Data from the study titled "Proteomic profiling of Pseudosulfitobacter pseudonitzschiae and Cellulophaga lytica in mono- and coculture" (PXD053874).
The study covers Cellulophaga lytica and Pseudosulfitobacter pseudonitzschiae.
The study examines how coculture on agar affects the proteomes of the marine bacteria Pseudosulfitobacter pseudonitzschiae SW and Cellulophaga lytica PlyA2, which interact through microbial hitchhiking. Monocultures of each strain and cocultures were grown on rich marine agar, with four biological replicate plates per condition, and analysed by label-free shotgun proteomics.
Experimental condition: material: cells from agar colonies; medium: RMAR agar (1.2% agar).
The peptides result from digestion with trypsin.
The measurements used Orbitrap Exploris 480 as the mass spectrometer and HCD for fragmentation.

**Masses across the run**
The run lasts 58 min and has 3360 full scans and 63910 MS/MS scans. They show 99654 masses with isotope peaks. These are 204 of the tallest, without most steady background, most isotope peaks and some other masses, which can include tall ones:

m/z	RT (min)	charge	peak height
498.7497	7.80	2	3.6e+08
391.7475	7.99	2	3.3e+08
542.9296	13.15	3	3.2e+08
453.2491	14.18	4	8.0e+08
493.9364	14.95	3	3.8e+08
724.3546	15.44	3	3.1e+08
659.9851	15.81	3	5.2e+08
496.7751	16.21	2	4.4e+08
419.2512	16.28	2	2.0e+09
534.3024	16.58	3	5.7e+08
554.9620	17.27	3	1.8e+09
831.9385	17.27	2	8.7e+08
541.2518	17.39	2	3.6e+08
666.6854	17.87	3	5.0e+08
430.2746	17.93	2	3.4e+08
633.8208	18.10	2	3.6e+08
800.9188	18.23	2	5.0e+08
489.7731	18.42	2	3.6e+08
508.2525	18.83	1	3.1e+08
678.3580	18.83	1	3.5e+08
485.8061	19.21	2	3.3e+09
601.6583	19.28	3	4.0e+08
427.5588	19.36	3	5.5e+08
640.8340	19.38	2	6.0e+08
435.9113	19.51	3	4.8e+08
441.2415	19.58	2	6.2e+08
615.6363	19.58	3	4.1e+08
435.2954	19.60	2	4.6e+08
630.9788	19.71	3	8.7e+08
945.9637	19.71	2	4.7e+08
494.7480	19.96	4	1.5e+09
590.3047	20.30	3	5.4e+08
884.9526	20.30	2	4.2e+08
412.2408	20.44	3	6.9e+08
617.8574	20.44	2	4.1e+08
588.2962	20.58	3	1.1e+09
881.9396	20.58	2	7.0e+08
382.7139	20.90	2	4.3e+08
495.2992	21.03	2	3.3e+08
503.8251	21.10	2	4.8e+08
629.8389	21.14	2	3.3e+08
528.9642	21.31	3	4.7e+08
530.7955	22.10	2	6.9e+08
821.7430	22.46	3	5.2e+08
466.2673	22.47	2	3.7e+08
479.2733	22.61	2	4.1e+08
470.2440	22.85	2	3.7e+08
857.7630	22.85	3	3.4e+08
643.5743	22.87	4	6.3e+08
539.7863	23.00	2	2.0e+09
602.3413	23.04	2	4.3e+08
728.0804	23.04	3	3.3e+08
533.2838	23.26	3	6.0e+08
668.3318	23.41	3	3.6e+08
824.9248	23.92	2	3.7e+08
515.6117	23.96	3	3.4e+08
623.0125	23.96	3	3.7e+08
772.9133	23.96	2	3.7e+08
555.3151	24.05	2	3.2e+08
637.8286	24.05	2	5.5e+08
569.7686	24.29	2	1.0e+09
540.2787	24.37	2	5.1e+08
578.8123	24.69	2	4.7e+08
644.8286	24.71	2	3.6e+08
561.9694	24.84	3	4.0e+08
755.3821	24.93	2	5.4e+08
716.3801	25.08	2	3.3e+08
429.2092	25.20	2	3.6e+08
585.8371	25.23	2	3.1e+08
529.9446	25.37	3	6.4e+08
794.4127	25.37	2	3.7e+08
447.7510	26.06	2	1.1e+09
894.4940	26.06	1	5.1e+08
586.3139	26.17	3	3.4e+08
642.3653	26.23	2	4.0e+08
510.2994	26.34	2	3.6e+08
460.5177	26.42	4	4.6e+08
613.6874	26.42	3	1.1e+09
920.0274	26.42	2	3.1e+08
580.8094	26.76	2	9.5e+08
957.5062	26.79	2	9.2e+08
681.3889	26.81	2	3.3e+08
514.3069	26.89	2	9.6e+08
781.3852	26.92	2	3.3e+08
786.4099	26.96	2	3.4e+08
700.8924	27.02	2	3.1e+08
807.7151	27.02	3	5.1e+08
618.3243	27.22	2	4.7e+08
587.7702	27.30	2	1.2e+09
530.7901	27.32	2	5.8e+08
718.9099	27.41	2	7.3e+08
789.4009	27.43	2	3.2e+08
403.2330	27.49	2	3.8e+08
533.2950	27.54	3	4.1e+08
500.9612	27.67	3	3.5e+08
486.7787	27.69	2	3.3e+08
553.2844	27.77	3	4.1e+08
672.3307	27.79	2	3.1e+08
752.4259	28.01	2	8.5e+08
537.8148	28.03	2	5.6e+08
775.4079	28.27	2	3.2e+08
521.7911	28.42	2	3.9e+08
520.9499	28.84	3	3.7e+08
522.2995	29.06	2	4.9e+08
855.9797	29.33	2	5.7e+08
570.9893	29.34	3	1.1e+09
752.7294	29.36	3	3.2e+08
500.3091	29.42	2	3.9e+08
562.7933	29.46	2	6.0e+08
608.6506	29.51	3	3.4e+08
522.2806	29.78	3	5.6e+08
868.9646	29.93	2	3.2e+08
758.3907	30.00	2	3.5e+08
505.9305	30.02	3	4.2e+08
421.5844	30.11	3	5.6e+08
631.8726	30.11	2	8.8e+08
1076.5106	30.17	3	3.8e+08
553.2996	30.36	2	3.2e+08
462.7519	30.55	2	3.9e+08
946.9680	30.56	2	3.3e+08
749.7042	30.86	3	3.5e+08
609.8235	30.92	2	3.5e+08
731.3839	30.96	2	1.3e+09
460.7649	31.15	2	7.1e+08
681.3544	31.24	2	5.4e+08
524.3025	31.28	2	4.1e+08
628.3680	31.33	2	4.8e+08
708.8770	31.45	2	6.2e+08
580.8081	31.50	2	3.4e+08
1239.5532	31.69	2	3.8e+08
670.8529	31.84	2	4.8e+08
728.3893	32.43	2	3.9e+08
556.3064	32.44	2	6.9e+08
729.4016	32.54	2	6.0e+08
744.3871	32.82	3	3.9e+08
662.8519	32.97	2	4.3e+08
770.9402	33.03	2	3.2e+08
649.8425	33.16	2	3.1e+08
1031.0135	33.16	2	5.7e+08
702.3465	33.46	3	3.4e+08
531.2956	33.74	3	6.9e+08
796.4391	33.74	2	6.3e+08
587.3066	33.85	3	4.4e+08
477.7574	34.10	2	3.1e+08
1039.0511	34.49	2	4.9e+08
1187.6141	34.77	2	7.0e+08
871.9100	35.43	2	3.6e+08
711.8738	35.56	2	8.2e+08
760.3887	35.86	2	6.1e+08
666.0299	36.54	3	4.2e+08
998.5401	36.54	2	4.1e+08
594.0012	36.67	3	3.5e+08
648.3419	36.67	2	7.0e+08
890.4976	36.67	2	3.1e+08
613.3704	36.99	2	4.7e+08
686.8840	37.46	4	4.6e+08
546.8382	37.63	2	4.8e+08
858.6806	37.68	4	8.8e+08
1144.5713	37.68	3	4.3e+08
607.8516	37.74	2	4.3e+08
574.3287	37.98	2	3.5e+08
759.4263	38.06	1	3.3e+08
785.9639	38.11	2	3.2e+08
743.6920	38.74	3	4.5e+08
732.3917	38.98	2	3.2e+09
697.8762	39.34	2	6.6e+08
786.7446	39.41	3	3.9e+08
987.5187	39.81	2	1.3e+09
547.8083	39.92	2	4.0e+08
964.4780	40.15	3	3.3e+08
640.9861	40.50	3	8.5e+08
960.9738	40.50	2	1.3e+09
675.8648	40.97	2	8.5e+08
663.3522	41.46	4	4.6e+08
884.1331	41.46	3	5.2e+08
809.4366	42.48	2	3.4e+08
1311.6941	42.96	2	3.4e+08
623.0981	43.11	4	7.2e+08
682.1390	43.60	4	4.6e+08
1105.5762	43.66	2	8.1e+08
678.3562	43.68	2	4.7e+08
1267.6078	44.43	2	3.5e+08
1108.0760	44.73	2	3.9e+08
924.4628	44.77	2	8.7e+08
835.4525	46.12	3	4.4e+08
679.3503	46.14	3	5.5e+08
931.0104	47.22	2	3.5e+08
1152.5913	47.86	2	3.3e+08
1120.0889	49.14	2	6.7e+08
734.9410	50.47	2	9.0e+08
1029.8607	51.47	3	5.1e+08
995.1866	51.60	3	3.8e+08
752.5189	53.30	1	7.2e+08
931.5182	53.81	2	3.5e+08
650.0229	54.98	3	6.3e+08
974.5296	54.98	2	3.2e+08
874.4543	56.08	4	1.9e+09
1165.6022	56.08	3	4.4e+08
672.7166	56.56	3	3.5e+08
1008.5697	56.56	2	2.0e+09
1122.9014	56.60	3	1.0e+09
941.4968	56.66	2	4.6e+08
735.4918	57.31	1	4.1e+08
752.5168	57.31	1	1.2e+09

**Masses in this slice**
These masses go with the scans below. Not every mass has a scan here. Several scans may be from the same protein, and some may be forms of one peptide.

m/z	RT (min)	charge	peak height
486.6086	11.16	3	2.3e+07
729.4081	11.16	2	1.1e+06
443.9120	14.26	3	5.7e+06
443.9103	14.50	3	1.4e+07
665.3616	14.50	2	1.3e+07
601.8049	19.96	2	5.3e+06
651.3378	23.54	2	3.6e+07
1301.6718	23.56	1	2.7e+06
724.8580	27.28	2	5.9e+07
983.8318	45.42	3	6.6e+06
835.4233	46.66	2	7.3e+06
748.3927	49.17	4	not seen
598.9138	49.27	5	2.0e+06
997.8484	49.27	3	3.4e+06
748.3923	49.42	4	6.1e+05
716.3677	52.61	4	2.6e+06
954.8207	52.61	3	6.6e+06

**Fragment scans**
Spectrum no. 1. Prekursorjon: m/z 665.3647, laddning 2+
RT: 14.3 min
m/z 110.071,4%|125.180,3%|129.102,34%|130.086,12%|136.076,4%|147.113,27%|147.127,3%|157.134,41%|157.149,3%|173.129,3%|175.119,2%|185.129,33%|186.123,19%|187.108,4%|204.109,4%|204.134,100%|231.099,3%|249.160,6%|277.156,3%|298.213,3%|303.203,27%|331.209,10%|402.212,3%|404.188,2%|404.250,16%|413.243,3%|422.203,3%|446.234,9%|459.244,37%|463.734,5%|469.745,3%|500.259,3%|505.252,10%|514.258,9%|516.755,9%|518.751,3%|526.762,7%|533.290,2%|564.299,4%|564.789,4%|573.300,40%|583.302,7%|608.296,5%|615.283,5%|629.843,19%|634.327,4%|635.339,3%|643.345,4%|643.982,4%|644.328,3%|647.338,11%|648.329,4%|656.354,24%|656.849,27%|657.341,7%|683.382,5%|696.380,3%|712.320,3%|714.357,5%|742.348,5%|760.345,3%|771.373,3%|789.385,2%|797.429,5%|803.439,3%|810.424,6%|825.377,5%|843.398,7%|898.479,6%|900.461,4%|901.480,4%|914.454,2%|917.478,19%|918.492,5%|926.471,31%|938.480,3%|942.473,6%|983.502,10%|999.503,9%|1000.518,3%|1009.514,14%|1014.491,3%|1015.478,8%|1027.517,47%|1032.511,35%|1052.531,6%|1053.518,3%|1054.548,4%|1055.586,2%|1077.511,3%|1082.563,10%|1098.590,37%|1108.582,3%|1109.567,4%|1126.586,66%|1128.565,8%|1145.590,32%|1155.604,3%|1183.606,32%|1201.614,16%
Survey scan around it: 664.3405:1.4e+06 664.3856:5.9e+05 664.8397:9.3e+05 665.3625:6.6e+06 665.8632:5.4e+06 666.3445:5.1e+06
Interpreted peaks: 129.102 y1-H2O; 130.086 y1-NH3; 147.113 y1; 157.134 a2; 185.129 b2; 186.123 y2-H2O; 187.108 y2-NH3; 204.134 y2; 231.099 int(ET); 298.213 b3; 303.203 y3; 404.250 y4; 413.243 b4; 459.244 y8^2; 463.734 b8^2; 505.252 b9-H2O^2; 514.258 b9^2; 516.755 y9^2; 533.290 y5; 564.299 y10-H2O^2; 564.789 y10-NH3^2; 573.300 y10^2; 583.302 b11-H2O^2; 629.843 y11^2; 647.338 y6; 656.354 precursor-H2O^2; 656.849 precursor-NH3^2; 683.382 b6; 797.429 b7; 803.439 y7; 898.479 a8; 900.461 y8-NH3; 917.478 y8; 926.471 b8; 1009.514 b9-H2O; 1014.491 y9-H2O; 1015.478 y9-NH3; 1027.517 b9; 1032.511 y9; 1098.590 a10; 1108.582 b10-H2O; 1109.567 b10-NH3; 1126.586 b10; 1128.565 y10-NH3; 1145.590 y10; 1155.604 a11; 1183.606 b11
First choice: ALLDNRNETVGK
Confidence in the match: 99%

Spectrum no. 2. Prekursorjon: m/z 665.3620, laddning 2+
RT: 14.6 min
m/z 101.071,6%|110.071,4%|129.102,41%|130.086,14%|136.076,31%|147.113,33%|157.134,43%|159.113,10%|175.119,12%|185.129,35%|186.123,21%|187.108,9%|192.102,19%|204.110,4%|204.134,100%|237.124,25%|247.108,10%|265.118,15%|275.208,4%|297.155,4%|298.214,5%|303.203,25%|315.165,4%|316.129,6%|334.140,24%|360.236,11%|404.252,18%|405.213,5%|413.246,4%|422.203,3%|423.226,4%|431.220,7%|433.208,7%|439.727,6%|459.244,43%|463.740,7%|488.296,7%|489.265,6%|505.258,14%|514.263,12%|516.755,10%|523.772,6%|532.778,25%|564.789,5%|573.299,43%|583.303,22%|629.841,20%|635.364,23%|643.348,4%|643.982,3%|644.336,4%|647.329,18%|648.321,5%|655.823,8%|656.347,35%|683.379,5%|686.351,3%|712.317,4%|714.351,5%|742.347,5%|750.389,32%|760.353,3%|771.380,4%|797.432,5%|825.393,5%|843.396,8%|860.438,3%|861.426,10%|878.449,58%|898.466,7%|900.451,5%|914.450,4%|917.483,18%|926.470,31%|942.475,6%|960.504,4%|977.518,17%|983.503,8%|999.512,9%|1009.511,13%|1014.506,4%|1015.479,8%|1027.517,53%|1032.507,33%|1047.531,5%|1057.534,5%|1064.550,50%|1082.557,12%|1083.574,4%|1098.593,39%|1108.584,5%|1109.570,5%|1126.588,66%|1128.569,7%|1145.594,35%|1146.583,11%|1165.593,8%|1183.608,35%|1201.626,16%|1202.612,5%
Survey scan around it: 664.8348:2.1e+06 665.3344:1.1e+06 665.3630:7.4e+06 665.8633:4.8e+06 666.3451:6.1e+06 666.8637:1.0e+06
Same precursor as scan 1 and at about the same time. Recurring here: that scan's y4, y8, y8^2, y9, y9^2, y10, y10^2 and y11^2.
Interpreted peaks: 129.102 y1-H2O; 130.086 y1-NH3; 147.113 y1; 157.134 a2; 185.129 b2; 186.123 y2-H2O; 187.108 y2-NH3; 204.134 y2; 298.214 b3; 303.203 y3; 315.165 y6-H2O^2; 404.252 y4; 459.244 y8^2; 463.740 b8^2; 505.258 b9-H2O^2; 514.263 b9^2; 516.755 y9^2; 564.789 y10-NH3^2; 573.299 y10^2; 583.303 b11-H2O^2; 629.841 y11^2; 683.379 b6; 797.432 b7; 900.451 y8-NH3; 917.483 y8; 926.470 b8; 1009.511 b9-H2O; 1014.506 y9-H2O; 1015.479 y9-NH3; 1027.517 b9; 1032.507 y9; 1098.593 a10; 1108.584 b10-H2O; 1109.570 b10-NH3; 1126.588 b10; 1128.569 y10-NH3; 1145.594 y10; 1165.593 b11-H2O; 1183.608 b11
First choice: ALLDNRNETVGK
Confidence in the match: 99%
Apparently also in the isolation window: YTSVQDFQGKR, 2+, precursor 664.84. Ions: 175.119 y1; 265.118 b2; 360.236 y3; 488.296 y4; 635.364 y5; 750.389 y6; 878.449 y7; 977.518 y8; 1064.550 y9

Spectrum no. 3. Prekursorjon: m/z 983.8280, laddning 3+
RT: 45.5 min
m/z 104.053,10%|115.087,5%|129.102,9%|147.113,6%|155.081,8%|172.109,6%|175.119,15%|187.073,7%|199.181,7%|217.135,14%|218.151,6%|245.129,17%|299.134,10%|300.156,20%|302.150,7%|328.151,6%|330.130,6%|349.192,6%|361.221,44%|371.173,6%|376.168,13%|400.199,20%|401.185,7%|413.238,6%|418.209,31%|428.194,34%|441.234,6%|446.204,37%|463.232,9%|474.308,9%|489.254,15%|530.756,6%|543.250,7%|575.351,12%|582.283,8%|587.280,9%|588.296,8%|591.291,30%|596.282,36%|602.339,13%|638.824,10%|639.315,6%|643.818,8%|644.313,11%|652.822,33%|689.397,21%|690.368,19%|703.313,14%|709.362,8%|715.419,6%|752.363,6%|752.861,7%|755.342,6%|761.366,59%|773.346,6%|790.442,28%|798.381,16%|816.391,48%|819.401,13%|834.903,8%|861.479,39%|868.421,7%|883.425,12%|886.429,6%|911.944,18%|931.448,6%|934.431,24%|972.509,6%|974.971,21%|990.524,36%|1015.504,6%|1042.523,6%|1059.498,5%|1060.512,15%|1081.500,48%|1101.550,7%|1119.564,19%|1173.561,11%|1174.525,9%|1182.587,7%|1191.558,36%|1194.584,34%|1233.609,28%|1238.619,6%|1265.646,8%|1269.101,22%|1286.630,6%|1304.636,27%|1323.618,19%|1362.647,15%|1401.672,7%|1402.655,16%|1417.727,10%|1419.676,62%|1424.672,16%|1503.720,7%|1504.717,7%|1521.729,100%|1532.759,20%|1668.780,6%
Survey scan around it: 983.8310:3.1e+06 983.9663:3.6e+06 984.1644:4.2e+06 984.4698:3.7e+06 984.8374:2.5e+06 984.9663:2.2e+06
Interpreted peaks: 104.053 Imm-M; 172.109 y3-H2O^2; 175.119 y1; 187.073 int(GE); 217.135 int(PF-CO); 245.129 int(PF); 300.156 int(IGE); 330.130 b3; 361.221 y3; 376.168 int(PFM); 413.238 int(IIGE); 474.308 y4; 489.254 int(IPFM); 530.756 b9^2; 575.351 y5; 587.280 b10-H2O^2; 596.282 b10^2; 602.339 int(PFMII); 643.818 b11-H2O^2; 644.313 b11-NH3^2; 652.822 b11^2; 689.397 y6; 703.313 b6; 709.362 b12^2; 715.419 int(PFMIII); 790.442 y7; 798.381 b7-H2O; 816.391 b7; 861.479 y8; 972.509 y9-H2O; 990.524 y9; 1060.512 b9; 1101.550 y10-H2O; 1119.564 y10; 1173.561 b10-H2O; 1174.525 b10-NH3; 1191.558 b10; 1233.609 y11; 1286.630 b11-H2O; 1304.636 b11; 1362.647 y12; 1401.672 y13-H2O; 1402.655 y13-NH3; 1417.727 b12; 1419.676 y13; 1532.759 y14
First choice: EAEMNKIPFMIIIGENEEATNTISVR
Confidence in the match: 99%

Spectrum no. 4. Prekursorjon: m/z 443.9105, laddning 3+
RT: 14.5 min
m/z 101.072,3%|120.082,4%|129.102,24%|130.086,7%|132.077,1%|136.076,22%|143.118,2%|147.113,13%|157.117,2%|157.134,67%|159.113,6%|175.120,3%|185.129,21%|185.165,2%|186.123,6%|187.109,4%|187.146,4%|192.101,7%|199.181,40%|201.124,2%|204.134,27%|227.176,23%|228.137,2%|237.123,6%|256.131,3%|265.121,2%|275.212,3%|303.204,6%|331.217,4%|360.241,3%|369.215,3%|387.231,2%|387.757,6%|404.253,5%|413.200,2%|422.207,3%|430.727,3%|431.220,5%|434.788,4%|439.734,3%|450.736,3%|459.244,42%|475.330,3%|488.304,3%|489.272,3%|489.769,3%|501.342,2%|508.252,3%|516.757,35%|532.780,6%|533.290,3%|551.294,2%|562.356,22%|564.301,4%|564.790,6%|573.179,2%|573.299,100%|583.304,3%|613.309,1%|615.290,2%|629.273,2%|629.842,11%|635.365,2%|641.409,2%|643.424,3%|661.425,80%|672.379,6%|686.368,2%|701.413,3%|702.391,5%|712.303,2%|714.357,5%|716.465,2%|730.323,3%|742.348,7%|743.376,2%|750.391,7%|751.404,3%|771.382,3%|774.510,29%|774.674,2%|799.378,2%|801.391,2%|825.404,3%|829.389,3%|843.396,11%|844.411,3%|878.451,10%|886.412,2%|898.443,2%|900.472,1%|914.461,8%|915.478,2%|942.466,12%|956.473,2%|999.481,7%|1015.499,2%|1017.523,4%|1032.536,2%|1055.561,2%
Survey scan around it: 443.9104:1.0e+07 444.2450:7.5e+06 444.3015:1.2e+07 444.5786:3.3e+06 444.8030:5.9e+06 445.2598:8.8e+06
Same neutral mass as scan 2, in a different charge state and at about the same time. Recurring here: that scan's y1, y2, y3, y4, y8^2, y9^2, y10^2 and y11^2.
Interpreted peaks: 129.102 y1-H2O; 130.086 y1-NH3; 147.113 y1; 157.134 a2; 185.129 b2; 186.123 y2-H2O; 187.109 y2-NH3; 199.181 int(LL-CO); 201.124 int(TV); 204.134 y2; 227.176 int(LL); 303.204 y3; 404.253 y4; 459.244 y8^2; 516.757 y9^2; 533.290 y5; 564.790 y10-NH3^2; 573.299 y10^2; 583.304 b11-H2O^2; 629.842 y11^2
First choice: ALLDNRNETVGK
Confidence in the match: 99%

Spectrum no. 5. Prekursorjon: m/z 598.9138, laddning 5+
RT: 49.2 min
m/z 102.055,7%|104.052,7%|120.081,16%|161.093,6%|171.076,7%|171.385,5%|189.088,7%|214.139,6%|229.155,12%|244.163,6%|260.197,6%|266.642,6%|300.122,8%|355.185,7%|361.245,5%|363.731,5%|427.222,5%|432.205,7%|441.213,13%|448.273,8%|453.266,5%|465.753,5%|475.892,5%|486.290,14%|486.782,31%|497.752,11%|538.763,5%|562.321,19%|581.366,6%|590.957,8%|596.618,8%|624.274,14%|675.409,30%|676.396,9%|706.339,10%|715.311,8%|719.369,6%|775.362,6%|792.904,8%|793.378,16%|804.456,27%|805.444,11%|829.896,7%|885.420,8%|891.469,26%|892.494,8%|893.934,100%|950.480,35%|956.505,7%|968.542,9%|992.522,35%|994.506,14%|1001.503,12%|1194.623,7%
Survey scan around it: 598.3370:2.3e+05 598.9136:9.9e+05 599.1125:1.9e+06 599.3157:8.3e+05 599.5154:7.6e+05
Interpreted peaks: 102.055 Imm-E; 120.081 Imm-F; 161.093 int(TS-CO); 171.076 int(TS-H2O); 189.088 int(TS); 260.197 y2; 361.245 y3; 432.205 b9-H2O^2; 441.213 b9^2; 448.273 y4; 497.752 b10^2; 562.321 y5; 624.274 b6; 675.409 y6; 719.369 b14^2; 792.904 b15^2; 804.456 y7; 885.420 b17-NH3^2; 891.469 y8; 893.934 b17^2; 950.480 b18^2; 992.522 y9; 994.506 b10; 1194.623 b12
First choice: KHGGEDLGSISIKDFSDLVTSEINSTLK
Confidence in the match: 99%

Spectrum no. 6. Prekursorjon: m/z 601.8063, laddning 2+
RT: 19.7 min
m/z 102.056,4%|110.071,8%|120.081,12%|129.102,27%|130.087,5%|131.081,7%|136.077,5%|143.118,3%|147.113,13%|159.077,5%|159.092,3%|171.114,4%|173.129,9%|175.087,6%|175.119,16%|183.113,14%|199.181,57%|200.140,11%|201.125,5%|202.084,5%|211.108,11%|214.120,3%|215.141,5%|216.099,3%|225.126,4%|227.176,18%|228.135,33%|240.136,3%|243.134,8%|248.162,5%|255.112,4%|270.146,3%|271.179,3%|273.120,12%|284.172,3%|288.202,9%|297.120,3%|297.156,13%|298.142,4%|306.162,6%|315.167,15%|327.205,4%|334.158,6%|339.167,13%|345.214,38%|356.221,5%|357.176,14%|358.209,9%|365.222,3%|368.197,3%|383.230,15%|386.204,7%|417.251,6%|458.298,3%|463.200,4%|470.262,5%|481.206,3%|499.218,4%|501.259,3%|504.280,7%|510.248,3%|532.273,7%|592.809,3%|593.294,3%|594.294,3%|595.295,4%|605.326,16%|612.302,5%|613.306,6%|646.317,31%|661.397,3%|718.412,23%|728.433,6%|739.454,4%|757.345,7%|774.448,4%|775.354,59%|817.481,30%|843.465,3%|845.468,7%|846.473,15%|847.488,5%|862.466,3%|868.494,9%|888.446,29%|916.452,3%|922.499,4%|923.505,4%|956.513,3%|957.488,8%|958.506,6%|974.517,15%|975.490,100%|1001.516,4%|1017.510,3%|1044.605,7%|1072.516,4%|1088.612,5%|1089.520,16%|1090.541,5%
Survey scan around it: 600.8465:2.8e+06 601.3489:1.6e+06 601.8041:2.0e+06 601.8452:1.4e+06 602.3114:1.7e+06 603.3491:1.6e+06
Interpreted peaks: 102.056 Imm-E; 175.119 y1; 200.140 a2; 211.108 b2-NH3; 228.135 b2; 271.179 y2-NH3; 288.202 y2; 297.156 b3-H2O; 298.142 b3-NH3; 315.167 b3; 339.167 int(LEN-H2O); 357.176 int(LEN); 532.273 y4; 593.294 precursor-NH3^2; 646.317 y5; 757.345 y6-H2O; 775.354 y6; 888.446 y7; 1089.520 y9
First choice: LNSLENDEIR
Confidence in the match: 99%

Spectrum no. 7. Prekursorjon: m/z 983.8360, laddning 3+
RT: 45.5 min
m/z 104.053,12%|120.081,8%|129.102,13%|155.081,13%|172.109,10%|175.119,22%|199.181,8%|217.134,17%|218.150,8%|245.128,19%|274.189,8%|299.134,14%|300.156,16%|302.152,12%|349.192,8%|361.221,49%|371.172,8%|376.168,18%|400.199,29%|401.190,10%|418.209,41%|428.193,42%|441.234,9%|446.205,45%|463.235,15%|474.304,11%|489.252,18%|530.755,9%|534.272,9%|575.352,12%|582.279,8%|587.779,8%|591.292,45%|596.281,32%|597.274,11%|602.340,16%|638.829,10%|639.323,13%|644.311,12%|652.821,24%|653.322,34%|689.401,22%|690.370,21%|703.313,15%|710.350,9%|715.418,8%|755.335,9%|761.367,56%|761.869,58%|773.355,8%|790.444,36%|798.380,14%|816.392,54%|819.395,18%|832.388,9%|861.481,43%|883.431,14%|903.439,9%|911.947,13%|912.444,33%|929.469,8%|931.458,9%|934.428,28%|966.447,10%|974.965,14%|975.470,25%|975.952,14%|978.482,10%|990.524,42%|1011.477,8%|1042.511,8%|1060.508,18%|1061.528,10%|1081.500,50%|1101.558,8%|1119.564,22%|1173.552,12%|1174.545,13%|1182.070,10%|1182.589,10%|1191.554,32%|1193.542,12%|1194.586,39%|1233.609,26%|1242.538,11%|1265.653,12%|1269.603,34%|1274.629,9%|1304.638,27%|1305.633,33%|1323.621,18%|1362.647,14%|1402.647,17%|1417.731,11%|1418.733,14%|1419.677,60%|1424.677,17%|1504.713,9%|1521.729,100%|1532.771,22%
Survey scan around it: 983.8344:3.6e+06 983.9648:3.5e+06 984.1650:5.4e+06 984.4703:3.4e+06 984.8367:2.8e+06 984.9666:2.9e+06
The same precursor as scan 3 and at about the same time. The peaks in common include that scan's y7, y8, y9, y10, y11, y12, y13 and y14.
Interpreted peaks: 104.053 Imm-M; 120.081 Imm-F; 172.109 y3-H2O^2; 175.119 y1; 274.189 y2; 300.156 int(IGE); 361.221 y3; 376.168 int(PFM); 474.304 y4; 489.252 int(IPFM); 530.755 b9^2; 575.352 y5; 596.281 b10^2; 602.340 int(PFMII); 644.311 b11-NH3^2; 652.821 b11^2; 653.322 b11^2 isotope; 689.401 y6; 703.313 b6; 710.350 y13^2; 715.418 int(PFMIII); 790.444 y7; 798.380 b7-H2O; 816.392 b7; 861.481 y8; 990.524 y9; 1042.511 b9-H2O; 1060.508 b9; 1101.558 y10-H2O; 1119.564 y10; 1173.552 b10-H2O; 1174.545 b10-NH3; 1191.554 b10; 1233.609 y11; 1304.638 b11; 1305.633 b11 isotope; 1362.647 y12; 1402.647 y13-NH3; 1417.731 b12; 1418.733 b12 isotope; 1419.677 y13; 1532.771 y14
First choice: EAEMNKIPFMIIIGENEEATNTISVR
Confidence in the match: 90%

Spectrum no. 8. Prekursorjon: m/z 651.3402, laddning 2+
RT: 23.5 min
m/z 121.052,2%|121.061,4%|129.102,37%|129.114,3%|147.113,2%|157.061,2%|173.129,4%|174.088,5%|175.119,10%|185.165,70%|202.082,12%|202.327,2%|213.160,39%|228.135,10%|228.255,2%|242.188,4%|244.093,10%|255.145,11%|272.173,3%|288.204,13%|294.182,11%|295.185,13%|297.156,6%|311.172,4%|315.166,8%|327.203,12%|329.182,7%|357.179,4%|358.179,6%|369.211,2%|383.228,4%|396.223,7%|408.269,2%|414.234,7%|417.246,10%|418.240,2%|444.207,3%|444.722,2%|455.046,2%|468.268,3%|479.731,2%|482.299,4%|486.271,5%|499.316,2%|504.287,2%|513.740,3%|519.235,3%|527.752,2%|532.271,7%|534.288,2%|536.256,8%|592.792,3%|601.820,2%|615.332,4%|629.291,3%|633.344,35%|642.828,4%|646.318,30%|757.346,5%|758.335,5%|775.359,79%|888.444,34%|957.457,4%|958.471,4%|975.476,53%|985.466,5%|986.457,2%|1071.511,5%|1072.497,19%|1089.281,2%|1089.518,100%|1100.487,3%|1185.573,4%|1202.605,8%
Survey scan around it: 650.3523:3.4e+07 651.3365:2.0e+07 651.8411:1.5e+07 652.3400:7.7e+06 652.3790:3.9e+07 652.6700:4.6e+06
Relative to scan 6, the neutral mass is about 99.07 Da heavier. Shared peaks include that scan's y1, y2, y4, y5, y6, y7 and y9. Shifted by that mass: scan 6's b2 to 327.203 (b3 here), b3 to 414.234 (b4 here).
Interpreted peaks: 129.114 Imm-R; 174.088 int(NS-CO); 175.119 y1; 185.165 a2; 202.082 int(NS); 213.160 b2; 228.135 int(LN); 244.093 int(EN); 288.204 y2; 297.156 int(LNS-H2O); 315.166 int(LNS); 327.203 b3; 357.179 int(LEN); 396.223 b4-H2O; 414.234 b4; 417.246 y3; 444.207 int(NSLE); 444.722 y7^2; 479.731 y8-NH3^2; 532.271 y4; 536.256 y9-H2O^2; 629.291 y5-NH3; 642.828 precursor-NH3^2; 646.318 y5; 757.346 y6-H2O; 758.335 y6-NH3; 775.359 y6; 888.444 y7; 957.457 y8-H2O; 975.476 y8; 1071.511 y9-H2O; 1072.497 y9-NH3; 1089.518 y9; 1185.573 y10-NH3; 1202.605 y10
First choice: VLNSLENDEIR
Confidence in the match: 99%

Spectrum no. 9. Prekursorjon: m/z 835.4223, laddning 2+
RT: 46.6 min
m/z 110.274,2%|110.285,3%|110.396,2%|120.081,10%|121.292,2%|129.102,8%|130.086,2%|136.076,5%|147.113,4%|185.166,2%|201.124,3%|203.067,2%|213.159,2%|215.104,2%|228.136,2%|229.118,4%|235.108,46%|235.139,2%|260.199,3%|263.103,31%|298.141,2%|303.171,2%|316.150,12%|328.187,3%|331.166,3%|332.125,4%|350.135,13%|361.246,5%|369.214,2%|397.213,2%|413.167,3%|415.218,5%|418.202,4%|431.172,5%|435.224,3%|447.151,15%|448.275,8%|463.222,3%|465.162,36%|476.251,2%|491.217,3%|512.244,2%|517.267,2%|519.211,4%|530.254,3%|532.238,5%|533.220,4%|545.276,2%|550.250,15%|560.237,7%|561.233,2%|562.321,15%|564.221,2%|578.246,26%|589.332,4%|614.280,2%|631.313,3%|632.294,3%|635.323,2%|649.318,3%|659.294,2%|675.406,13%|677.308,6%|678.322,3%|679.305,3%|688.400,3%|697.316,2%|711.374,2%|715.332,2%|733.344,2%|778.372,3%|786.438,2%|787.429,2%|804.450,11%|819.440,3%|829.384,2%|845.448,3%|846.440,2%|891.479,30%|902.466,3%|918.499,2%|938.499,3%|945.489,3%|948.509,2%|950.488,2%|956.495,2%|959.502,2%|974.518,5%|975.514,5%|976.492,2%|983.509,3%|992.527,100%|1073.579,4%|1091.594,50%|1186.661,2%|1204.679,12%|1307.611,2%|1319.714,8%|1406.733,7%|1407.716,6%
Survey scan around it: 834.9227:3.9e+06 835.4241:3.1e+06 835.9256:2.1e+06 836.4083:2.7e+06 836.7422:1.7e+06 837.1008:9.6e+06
Interpreted peaks: 120.081 Imm-F; 129.102 y1-H2O; 130.086 y1-NH3; 147.113 y1; 185.166 int(LV-CO); 201.124 int(VT); 203.067 int(SD); 213.159 int(LV); 228.136 int(IN); 229.118 int(DL); 235.108 a2; 260.199 y2; 263.103 b2; 298.141 int(SDL-H2O); 316.150 int(SDL); 328.187 int(DLV); 332.125 b3-H2O; 350.135 b3; 361.246 y3; 415.218 int(SDLV); 447.151 b4-H2O; 448.275 y4; 463.222 int(FSDL); 465.162 b4; 550.250 a5; 560.237 b5-H2O; 562.321 y5; 578.246 b5; 649.318 a6; 675.406 y6; 677.308 b6; 778.372 b7; 786.438 y7-H2O; 787.429 y7-NH3; 804.450 y7; 891.479 y8; 974.518 y9-H2O; 975.514 y9-H2O isotope; 992.527 y9; 1073.579 y10-H2O; 1091.594 y10; 1186.661 y11-H2O; 1204.679 y11; 1319.714 y12; 1406.733 y13
First choice: DFSDLVTSEINSTLK selected as M+1
Confidence in the match: 99%

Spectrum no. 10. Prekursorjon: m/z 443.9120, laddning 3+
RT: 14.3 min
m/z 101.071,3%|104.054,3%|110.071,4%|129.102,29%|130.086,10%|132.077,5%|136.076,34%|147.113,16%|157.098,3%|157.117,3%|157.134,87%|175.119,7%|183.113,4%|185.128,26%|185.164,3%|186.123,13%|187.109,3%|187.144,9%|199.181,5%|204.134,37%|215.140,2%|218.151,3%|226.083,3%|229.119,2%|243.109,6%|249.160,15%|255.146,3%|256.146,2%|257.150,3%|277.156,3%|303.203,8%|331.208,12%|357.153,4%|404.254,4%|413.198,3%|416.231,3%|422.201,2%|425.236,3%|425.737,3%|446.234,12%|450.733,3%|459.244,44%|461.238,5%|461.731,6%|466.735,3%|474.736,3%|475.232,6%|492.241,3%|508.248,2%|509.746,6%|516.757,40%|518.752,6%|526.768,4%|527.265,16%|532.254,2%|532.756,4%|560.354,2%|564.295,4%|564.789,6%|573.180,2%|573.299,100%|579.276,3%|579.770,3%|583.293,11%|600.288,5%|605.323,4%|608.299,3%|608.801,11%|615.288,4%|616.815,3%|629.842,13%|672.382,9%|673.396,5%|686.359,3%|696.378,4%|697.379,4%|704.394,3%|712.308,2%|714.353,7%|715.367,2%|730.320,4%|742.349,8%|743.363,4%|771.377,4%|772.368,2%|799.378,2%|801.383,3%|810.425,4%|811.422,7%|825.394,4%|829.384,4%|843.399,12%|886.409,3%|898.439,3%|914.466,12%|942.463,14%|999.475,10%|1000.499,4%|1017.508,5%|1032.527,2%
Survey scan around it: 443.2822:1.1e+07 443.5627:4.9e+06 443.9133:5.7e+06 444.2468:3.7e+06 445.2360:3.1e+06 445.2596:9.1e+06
The same neutral mass as scan 1, in a different charge state and at about the same time. The peaks in common include scan 1's y1, y2, y3, y4, y8^2, y9^2, y10^2 and y11^2.
Interpreted peaks: 129.102 y1-H2O; 130.086 y1-NH3; 147.113 y1; 157.098 int(VG); 157.134 a2; 185.128 b2; 186.123 y2-H2O; 187.109 y2-NH3; 204.134 y2; 229.119 int(LD); 303.203 y3; 404.254 y4; 450.733 y8-NH3^2; 459.244 y8^2; 508.248 y9-NH3^2; 516.757 y9^2; 564.295 y10-H2O^2; 564.789 y10-NH3^2; 573.299 y10^2; 629.842 y11^2
First choice: ALLDNRNETVGK
Confidence in the match: 99%

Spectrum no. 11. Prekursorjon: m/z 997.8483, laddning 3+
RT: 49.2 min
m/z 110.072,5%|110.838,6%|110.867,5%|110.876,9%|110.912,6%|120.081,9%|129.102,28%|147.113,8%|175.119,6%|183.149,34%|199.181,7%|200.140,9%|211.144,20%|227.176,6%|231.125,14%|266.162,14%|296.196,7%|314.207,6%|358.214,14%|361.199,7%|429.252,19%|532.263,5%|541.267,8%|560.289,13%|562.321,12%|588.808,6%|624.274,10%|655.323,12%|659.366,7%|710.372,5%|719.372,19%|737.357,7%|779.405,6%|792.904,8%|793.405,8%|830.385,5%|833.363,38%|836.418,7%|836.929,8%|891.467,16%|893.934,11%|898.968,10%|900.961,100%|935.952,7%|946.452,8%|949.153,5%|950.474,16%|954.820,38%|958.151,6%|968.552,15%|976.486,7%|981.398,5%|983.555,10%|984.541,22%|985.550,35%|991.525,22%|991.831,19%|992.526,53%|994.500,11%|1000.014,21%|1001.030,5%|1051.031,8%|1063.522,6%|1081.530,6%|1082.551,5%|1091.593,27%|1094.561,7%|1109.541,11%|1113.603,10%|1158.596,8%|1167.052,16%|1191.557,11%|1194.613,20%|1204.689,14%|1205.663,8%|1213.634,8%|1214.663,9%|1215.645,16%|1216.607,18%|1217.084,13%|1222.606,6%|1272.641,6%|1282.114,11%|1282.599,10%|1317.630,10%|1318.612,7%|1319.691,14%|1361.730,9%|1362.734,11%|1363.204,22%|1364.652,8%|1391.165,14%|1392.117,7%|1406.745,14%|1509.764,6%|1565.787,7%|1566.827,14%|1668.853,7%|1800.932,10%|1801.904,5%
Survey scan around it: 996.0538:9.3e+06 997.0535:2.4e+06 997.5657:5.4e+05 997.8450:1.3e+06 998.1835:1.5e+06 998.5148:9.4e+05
Interpreted peaks: 110.072 Imm-H; 120.081 Imm-F; 129.102 y1-H2O; 147.113 y1; 266.162 b2; 296.196 int(ISI-H2O); 314.207 int(ISI); 532.263 b11-H2O^2; 541.267 b11^2; 562.321 y5; 588.808 b12-H2O^2; 624.274 b6; 710.372 b14-H2O^2; 719.372 b14^2; 737.357 b7; 792.904 b15^2; 793.405 b15^2 isotope; 836.418 b16^2; 891.467 y8; 893.934 b17^2; 898.968 y16^2; 950.474 b18^2; 954.820 y27^3; 976.486 b10-H2O; 991.525 precursor-H2O^3; 991.831 precursor-NH3^3; 992.526 y9; 994.500 b10; 1000.014 b19^2; 1063.522 b11-H2O; 1081.530 b11; 1091.593 y10; 1194.613 b12; 1204.689 y11; 1319.691 y12; 1363.204 y26^2; 1406.745 y13; 1668.853 y15
First choice: KHGGEDLGSISIKDFSDLVTSEINSTLK selected as M+1
Confidence in the match: 99%

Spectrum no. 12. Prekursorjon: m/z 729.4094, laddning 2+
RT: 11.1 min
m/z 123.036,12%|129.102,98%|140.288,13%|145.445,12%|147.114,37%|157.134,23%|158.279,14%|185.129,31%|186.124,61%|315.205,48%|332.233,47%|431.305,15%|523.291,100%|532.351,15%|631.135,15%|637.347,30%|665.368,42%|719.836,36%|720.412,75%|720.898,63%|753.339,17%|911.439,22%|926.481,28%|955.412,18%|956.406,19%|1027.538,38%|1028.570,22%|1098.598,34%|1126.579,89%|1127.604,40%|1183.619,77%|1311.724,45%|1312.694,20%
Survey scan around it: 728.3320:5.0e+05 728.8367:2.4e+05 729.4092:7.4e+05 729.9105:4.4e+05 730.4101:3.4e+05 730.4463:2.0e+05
Relative to scan 1, the neutral mass is about 128.09 Da heavier. Recurring here: that scan's b2, b8, b9, b10, b11 and y1. Moved by the same mass, divided by the ion's charge: scan 1's y2 to 332.233 (y3 here), y4 to 532.351 (y5 here), y8^2 to 523.291 (y9^2 here), y10^2 to 637.347 (y11^2 here).
Interpreted peaks: 129.102 y1-H2O; 147.114 y1; 157.134 a2; 185.129 b2; 186.124 int(GK); 315.205 y3-NH3; 332.233 y3; 431.305 y4; 523.291 y9^2; 532.351 y5; 637.347 y11^2; 665.368 b6-H2O; 720.412 precursor-H2O^2; 720.898 precursor-NH3^2; 926.481 b8; 1027.538 b9; 1028.570 y9-NH3; 1098.598 a10; 1126.579 b10; 1183.619 b11; 1311.724 b12
First choice: ALLDNRNETVGKK
Confidence in the match: 99%

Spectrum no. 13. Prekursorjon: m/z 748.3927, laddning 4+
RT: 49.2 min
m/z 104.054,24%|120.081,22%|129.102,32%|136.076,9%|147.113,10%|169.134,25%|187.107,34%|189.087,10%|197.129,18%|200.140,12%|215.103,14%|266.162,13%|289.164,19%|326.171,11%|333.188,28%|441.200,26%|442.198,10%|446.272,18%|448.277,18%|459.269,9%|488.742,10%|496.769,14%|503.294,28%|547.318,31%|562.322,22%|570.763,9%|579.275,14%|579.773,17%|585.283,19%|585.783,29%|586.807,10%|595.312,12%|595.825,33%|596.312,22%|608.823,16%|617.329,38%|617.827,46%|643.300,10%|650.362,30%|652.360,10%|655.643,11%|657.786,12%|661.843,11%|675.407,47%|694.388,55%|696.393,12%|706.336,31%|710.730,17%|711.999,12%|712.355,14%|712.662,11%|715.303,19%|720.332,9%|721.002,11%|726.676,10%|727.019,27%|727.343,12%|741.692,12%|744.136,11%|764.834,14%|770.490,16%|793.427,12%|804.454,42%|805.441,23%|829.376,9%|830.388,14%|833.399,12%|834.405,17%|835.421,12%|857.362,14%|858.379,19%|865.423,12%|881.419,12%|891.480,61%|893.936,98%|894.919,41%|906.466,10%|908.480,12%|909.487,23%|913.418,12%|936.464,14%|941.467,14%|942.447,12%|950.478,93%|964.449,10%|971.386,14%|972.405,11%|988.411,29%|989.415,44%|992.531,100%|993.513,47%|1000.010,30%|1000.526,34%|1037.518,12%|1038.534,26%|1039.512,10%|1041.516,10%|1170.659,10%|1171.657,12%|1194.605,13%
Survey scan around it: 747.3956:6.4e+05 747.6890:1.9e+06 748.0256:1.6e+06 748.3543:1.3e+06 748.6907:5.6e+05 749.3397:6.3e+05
The same neutral mass as scan 5, at another charge and at about the same time. Recurring here: scan 5's b17^2, b18^2, y4, y5, y6, y7, y8 and y9.
Interpreted peaks: 120.081 Imm-F; 129.102 y1-H2O; 147.113 y1; 266.162 b2; 448.277 y4; 488.742 b10-H2O^2; 496.769 y9^2; 562.322 y5; 675.407 y6; 720.332 b7-NH3; 744.136 precursor-NH3^4; 804.454 y7; 881.419 b9; 891.480 y8; 893.936 b17^2; 941.467 b18-H2O^2; 950.478 b18^2; 992.531 y9; 1000.010 b19^2; 1194.605 b12
First choice: KHGGEDLGSISIKDFSDLVTSEINSTLK
Confidence in the match: 90%

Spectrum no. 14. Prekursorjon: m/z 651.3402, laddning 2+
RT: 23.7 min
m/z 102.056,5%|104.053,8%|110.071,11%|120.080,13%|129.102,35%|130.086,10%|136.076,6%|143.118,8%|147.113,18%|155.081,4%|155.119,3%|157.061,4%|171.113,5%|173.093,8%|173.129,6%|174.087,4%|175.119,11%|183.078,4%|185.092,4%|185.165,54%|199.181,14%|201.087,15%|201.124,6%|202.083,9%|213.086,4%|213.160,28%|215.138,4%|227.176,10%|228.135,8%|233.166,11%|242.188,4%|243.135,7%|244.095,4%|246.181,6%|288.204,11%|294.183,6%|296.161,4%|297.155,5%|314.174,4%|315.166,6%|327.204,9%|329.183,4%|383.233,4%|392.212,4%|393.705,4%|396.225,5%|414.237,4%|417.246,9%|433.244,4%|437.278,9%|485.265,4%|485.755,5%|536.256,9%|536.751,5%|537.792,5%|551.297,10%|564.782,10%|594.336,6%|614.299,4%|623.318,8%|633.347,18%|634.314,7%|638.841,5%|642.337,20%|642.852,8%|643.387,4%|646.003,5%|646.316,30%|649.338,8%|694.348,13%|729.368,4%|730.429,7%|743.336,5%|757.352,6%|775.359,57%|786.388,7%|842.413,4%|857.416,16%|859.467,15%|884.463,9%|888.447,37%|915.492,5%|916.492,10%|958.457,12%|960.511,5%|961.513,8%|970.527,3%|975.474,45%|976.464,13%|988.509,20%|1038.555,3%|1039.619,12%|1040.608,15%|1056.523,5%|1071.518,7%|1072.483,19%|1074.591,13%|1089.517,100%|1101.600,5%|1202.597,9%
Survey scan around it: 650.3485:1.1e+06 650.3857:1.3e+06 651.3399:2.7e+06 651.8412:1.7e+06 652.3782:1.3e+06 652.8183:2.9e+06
Same precursor as scan 8 and at about the same time. Recurring here: scan 8's y2, y3, y5, y6, y7, y8, y9 and y10.
Interpreted peaks: 102.056 Imm-E; 173.129 int(SL-CO); 174.087 int(NS-CO); 175.119 y1; 185.165 a2; 201.124 int(SL); 202.083 int(NS); 213.160 b2; 215.138 int(LE-CO); 228.135 int(LN); 243.135 int(LE); 244.095 int(EN); 288.204 y2; 297.155 int(LNS-H2O); 315.166 int(LNS); 327.204 b3; 396.225 b4-H2O; 414.237 b4; 417.246 y3; 536.256 y9-H2O^2; 536.751 y9-NH3^2; 642.337 precursor-H2O^2; 646.316 y5; 757.352 y6-H2O; 775.359 y6; 888.447 y7; 958.457 y8-NH3; 975.474 y8; 1072.483 y9-NH3; 1089.517 y9; 1202.597 y10
First choice: VLNSLENDEIR
Confidence in the match: 99%

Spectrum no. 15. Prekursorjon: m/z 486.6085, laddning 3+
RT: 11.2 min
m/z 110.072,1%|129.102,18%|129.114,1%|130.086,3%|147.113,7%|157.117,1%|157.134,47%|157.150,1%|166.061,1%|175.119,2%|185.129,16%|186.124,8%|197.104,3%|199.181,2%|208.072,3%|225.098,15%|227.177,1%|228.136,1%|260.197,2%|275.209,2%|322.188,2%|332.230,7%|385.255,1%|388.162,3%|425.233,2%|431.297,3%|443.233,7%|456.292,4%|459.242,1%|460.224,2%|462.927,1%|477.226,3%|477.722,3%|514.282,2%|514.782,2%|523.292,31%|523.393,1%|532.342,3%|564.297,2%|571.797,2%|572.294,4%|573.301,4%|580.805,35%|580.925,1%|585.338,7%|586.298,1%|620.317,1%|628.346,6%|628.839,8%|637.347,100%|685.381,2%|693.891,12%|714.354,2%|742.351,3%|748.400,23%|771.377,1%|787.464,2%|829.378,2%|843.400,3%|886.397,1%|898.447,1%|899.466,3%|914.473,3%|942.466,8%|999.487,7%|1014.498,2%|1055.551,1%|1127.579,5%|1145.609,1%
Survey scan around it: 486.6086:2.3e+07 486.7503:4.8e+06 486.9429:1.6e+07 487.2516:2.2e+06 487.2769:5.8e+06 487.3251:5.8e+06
The same neutral mass as scan 12, in a different charge state and at about the same time. Shared peaks include scan 12's b2, y1, y3, y4, y5, y9^2 and y11^2.
Interpreted peaks: 129.102 y1-H2O; 129.114 Imm-R; 130.086 y1-NH3; 147.113 y1; 157.134 a2; 185.129 b2; 186.124 int(GK); 199.181 int(LL-CO); 227.177 int(LL); 275.209 y2; 332.230 y3; 425.233 y11^3; 431.297 y4; 462.927 y12^3; 514.282 y9-H2O^2; 514.782 y9-NH3^2; 523.292 y9^2; 532.342 y5; 571.797 y10-H2O^2; 572.294 y10-NH3^2; 580.805 y10^2; 628.346 y11-H2O^2; 628.839 y11-NH3^2; 637.347 y11^2; 685.381 y12-NH3^2; 693.891 y12^2
First choice: ALLDNRNETVGKK
Confidence in the match: 99%

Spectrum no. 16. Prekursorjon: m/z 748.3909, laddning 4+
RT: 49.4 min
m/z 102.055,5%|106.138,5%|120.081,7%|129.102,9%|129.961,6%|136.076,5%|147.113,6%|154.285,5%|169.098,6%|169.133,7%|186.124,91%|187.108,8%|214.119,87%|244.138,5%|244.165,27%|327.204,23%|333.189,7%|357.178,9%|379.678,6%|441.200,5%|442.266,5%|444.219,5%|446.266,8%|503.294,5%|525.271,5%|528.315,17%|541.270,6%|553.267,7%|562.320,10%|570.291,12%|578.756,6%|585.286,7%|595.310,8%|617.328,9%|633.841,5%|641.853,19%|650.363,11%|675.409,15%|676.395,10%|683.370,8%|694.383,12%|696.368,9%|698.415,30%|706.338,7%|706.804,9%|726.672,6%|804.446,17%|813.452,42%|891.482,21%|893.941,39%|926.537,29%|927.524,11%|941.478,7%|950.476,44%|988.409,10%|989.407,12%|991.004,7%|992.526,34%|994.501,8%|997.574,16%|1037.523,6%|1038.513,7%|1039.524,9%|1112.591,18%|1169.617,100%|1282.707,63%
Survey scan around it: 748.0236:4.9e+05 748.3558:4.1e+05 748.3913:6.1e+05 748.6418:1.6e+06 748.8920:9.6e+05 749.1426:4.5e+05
Same neutral mass as scan 5, at another charge and at about the same time. Shared peaks include scan 5's b10, b17^2, b18^2, y5, y6, y7, y8 and y9.
Interpreted peaks: 102.055 Imm-E; 120.081 Imm-F; 129.102 y1-H2O; 147.113 y1; 357.178 int(EIN); 541.270 b11^2; 562.320 y5; 675.409 y6; 804.446 y7; 891.482 y8; 893.941 b17^2; 941.478 b18-H2O^2; 950.476 b18^2; 991.004 b19-H2O^2; 992.526 y9; 994.501 b10
First choice: KHGGEDLGSISIKDFSDLVTSEINSTLK
Confidence in the match: 90%

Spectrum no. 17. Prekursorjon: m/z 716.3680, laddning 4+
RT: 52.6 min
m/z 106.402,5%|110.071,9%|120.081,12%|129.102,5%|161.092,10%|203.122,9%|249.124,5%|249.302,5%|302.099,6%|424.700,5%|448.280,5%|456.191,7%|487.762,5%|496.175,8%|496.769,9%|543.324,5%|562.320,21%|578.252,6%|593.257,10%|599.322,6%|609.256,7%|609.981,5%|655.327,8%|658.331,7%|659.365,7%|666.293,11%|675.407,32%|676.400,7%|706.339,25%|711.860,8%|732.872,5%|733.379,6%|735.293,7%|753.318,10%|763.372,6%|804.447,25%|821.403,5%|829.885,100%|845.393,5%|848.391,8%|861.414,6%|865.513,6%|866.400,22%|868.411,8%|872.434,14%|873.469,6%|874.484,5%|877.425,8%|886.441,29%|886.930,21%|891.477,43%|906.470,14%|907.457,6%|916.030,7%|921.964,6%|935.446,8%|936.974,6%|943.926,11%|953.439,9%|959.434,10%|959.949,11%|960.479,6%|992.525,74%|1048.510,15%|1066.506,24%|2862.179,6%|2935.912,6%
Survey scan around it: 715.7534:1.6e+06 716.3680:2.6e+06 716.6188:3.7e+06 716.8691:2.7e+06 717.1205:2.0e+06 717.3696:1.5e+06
Relative to scan 5, this peptide measures about 128.09 Da lighter. Shared peaks include scan 5's y4, y5, y6, y7, y8 and y9. Moved by the same mass, divided by the ion's charge: that scan's b6 to 496.175 (b5 here), b10 to 866.400 (b9 here), b14^2 to 655.327 (b13^2 here), b17^2 to 829.885 (b16^2 here), b18^2 to 886.441 (b17^2 here).
Interpreted peaks: 110.071 Imm-H; 120.081 Imm-F; 129.102 y1-H2O; 302.099 int(GED); 424.700 b9-H2O^2; 448.280 y4; 487.762 y9-H2O^2; 496.175 b5; 496.769 y9^2; 562.320 y5; 609.256 b6; 655.327 b13^2; 666.293 b7; 675.407 y6; 711.860 precursor-H2O^4; 735.293 b8-H2O; 753.318 b8; 763.372 b15-H2O^2; 804.447 y7; 829.885 b16^2; 848.391 b9-H2O; 866.400 b9; 868.411 b25^3; 873.469 y8-H2O; 877.425 b17-H2O^2; 886.441 b17^2; 891.477 y8; 953.439 b10; 992.525 y9; 1048.510 b11-H2O; 1066.506 b11
First choice: HGGEDLGSISIKDFSDLVTSEINSTLK
Confidence in the match: 99%

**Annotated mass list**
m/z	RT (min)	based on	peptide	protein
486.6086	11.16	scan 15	ALLDNRNETVGKK	thrS
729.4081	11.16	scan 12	ALLDNRNETVGKK	thrS
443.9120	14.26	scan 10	ALLDNRNETVGK	thrS
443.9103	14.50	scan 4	ALLDNRNETVGK	thrS
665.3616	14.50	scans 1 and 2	ALLDNRNETVGK	thrS
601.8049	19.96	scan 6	LNSLENDEIR	thrS
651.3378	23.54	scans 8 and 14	VLNSLENDEIR	thrS
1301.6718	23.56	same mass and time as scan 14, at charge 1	VLNSLENDEIR	thrS
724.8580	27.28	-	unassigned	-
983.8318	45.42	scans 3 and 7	EAEMNKIPFMIIIGENEEATNTISVR	thrS
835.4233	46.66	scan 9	DFSDLVTSEINSTLK selected as M+1	thrS
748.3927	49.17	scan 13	KHGGEDLGSISIKDFSDLVTSEINSTLK	thrS
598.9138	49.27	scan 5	KHGGEDLGSISIKDFSDLVTSEINSTLK	thrS
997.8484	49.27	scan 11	KHGGEDLGSISIKDFSDLVTSEINSTLK selected as M+1	thrS
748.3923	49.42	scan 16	KHGGEDLGSISIKDFSDLVTSEINSTLK	thrS
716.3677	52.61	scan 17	HGGEDLGSISIKDFSDLVTSEINSTLK	thrS
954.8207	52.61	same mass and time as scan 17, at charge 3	HGGEDLGSISIKDFSDLVTSEINSTLK	thrS

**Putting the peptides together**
- Scans 1, 2, 3, 4, 5, 6, 7, 8, 9, 10, 11, 12, 13, 14, 15, 16 and 17: 8 peptides of Threonine--tRNA ligase (thrS, F0RHF8). These scans cover residues 566-589 and 592-645 of its 647 residues.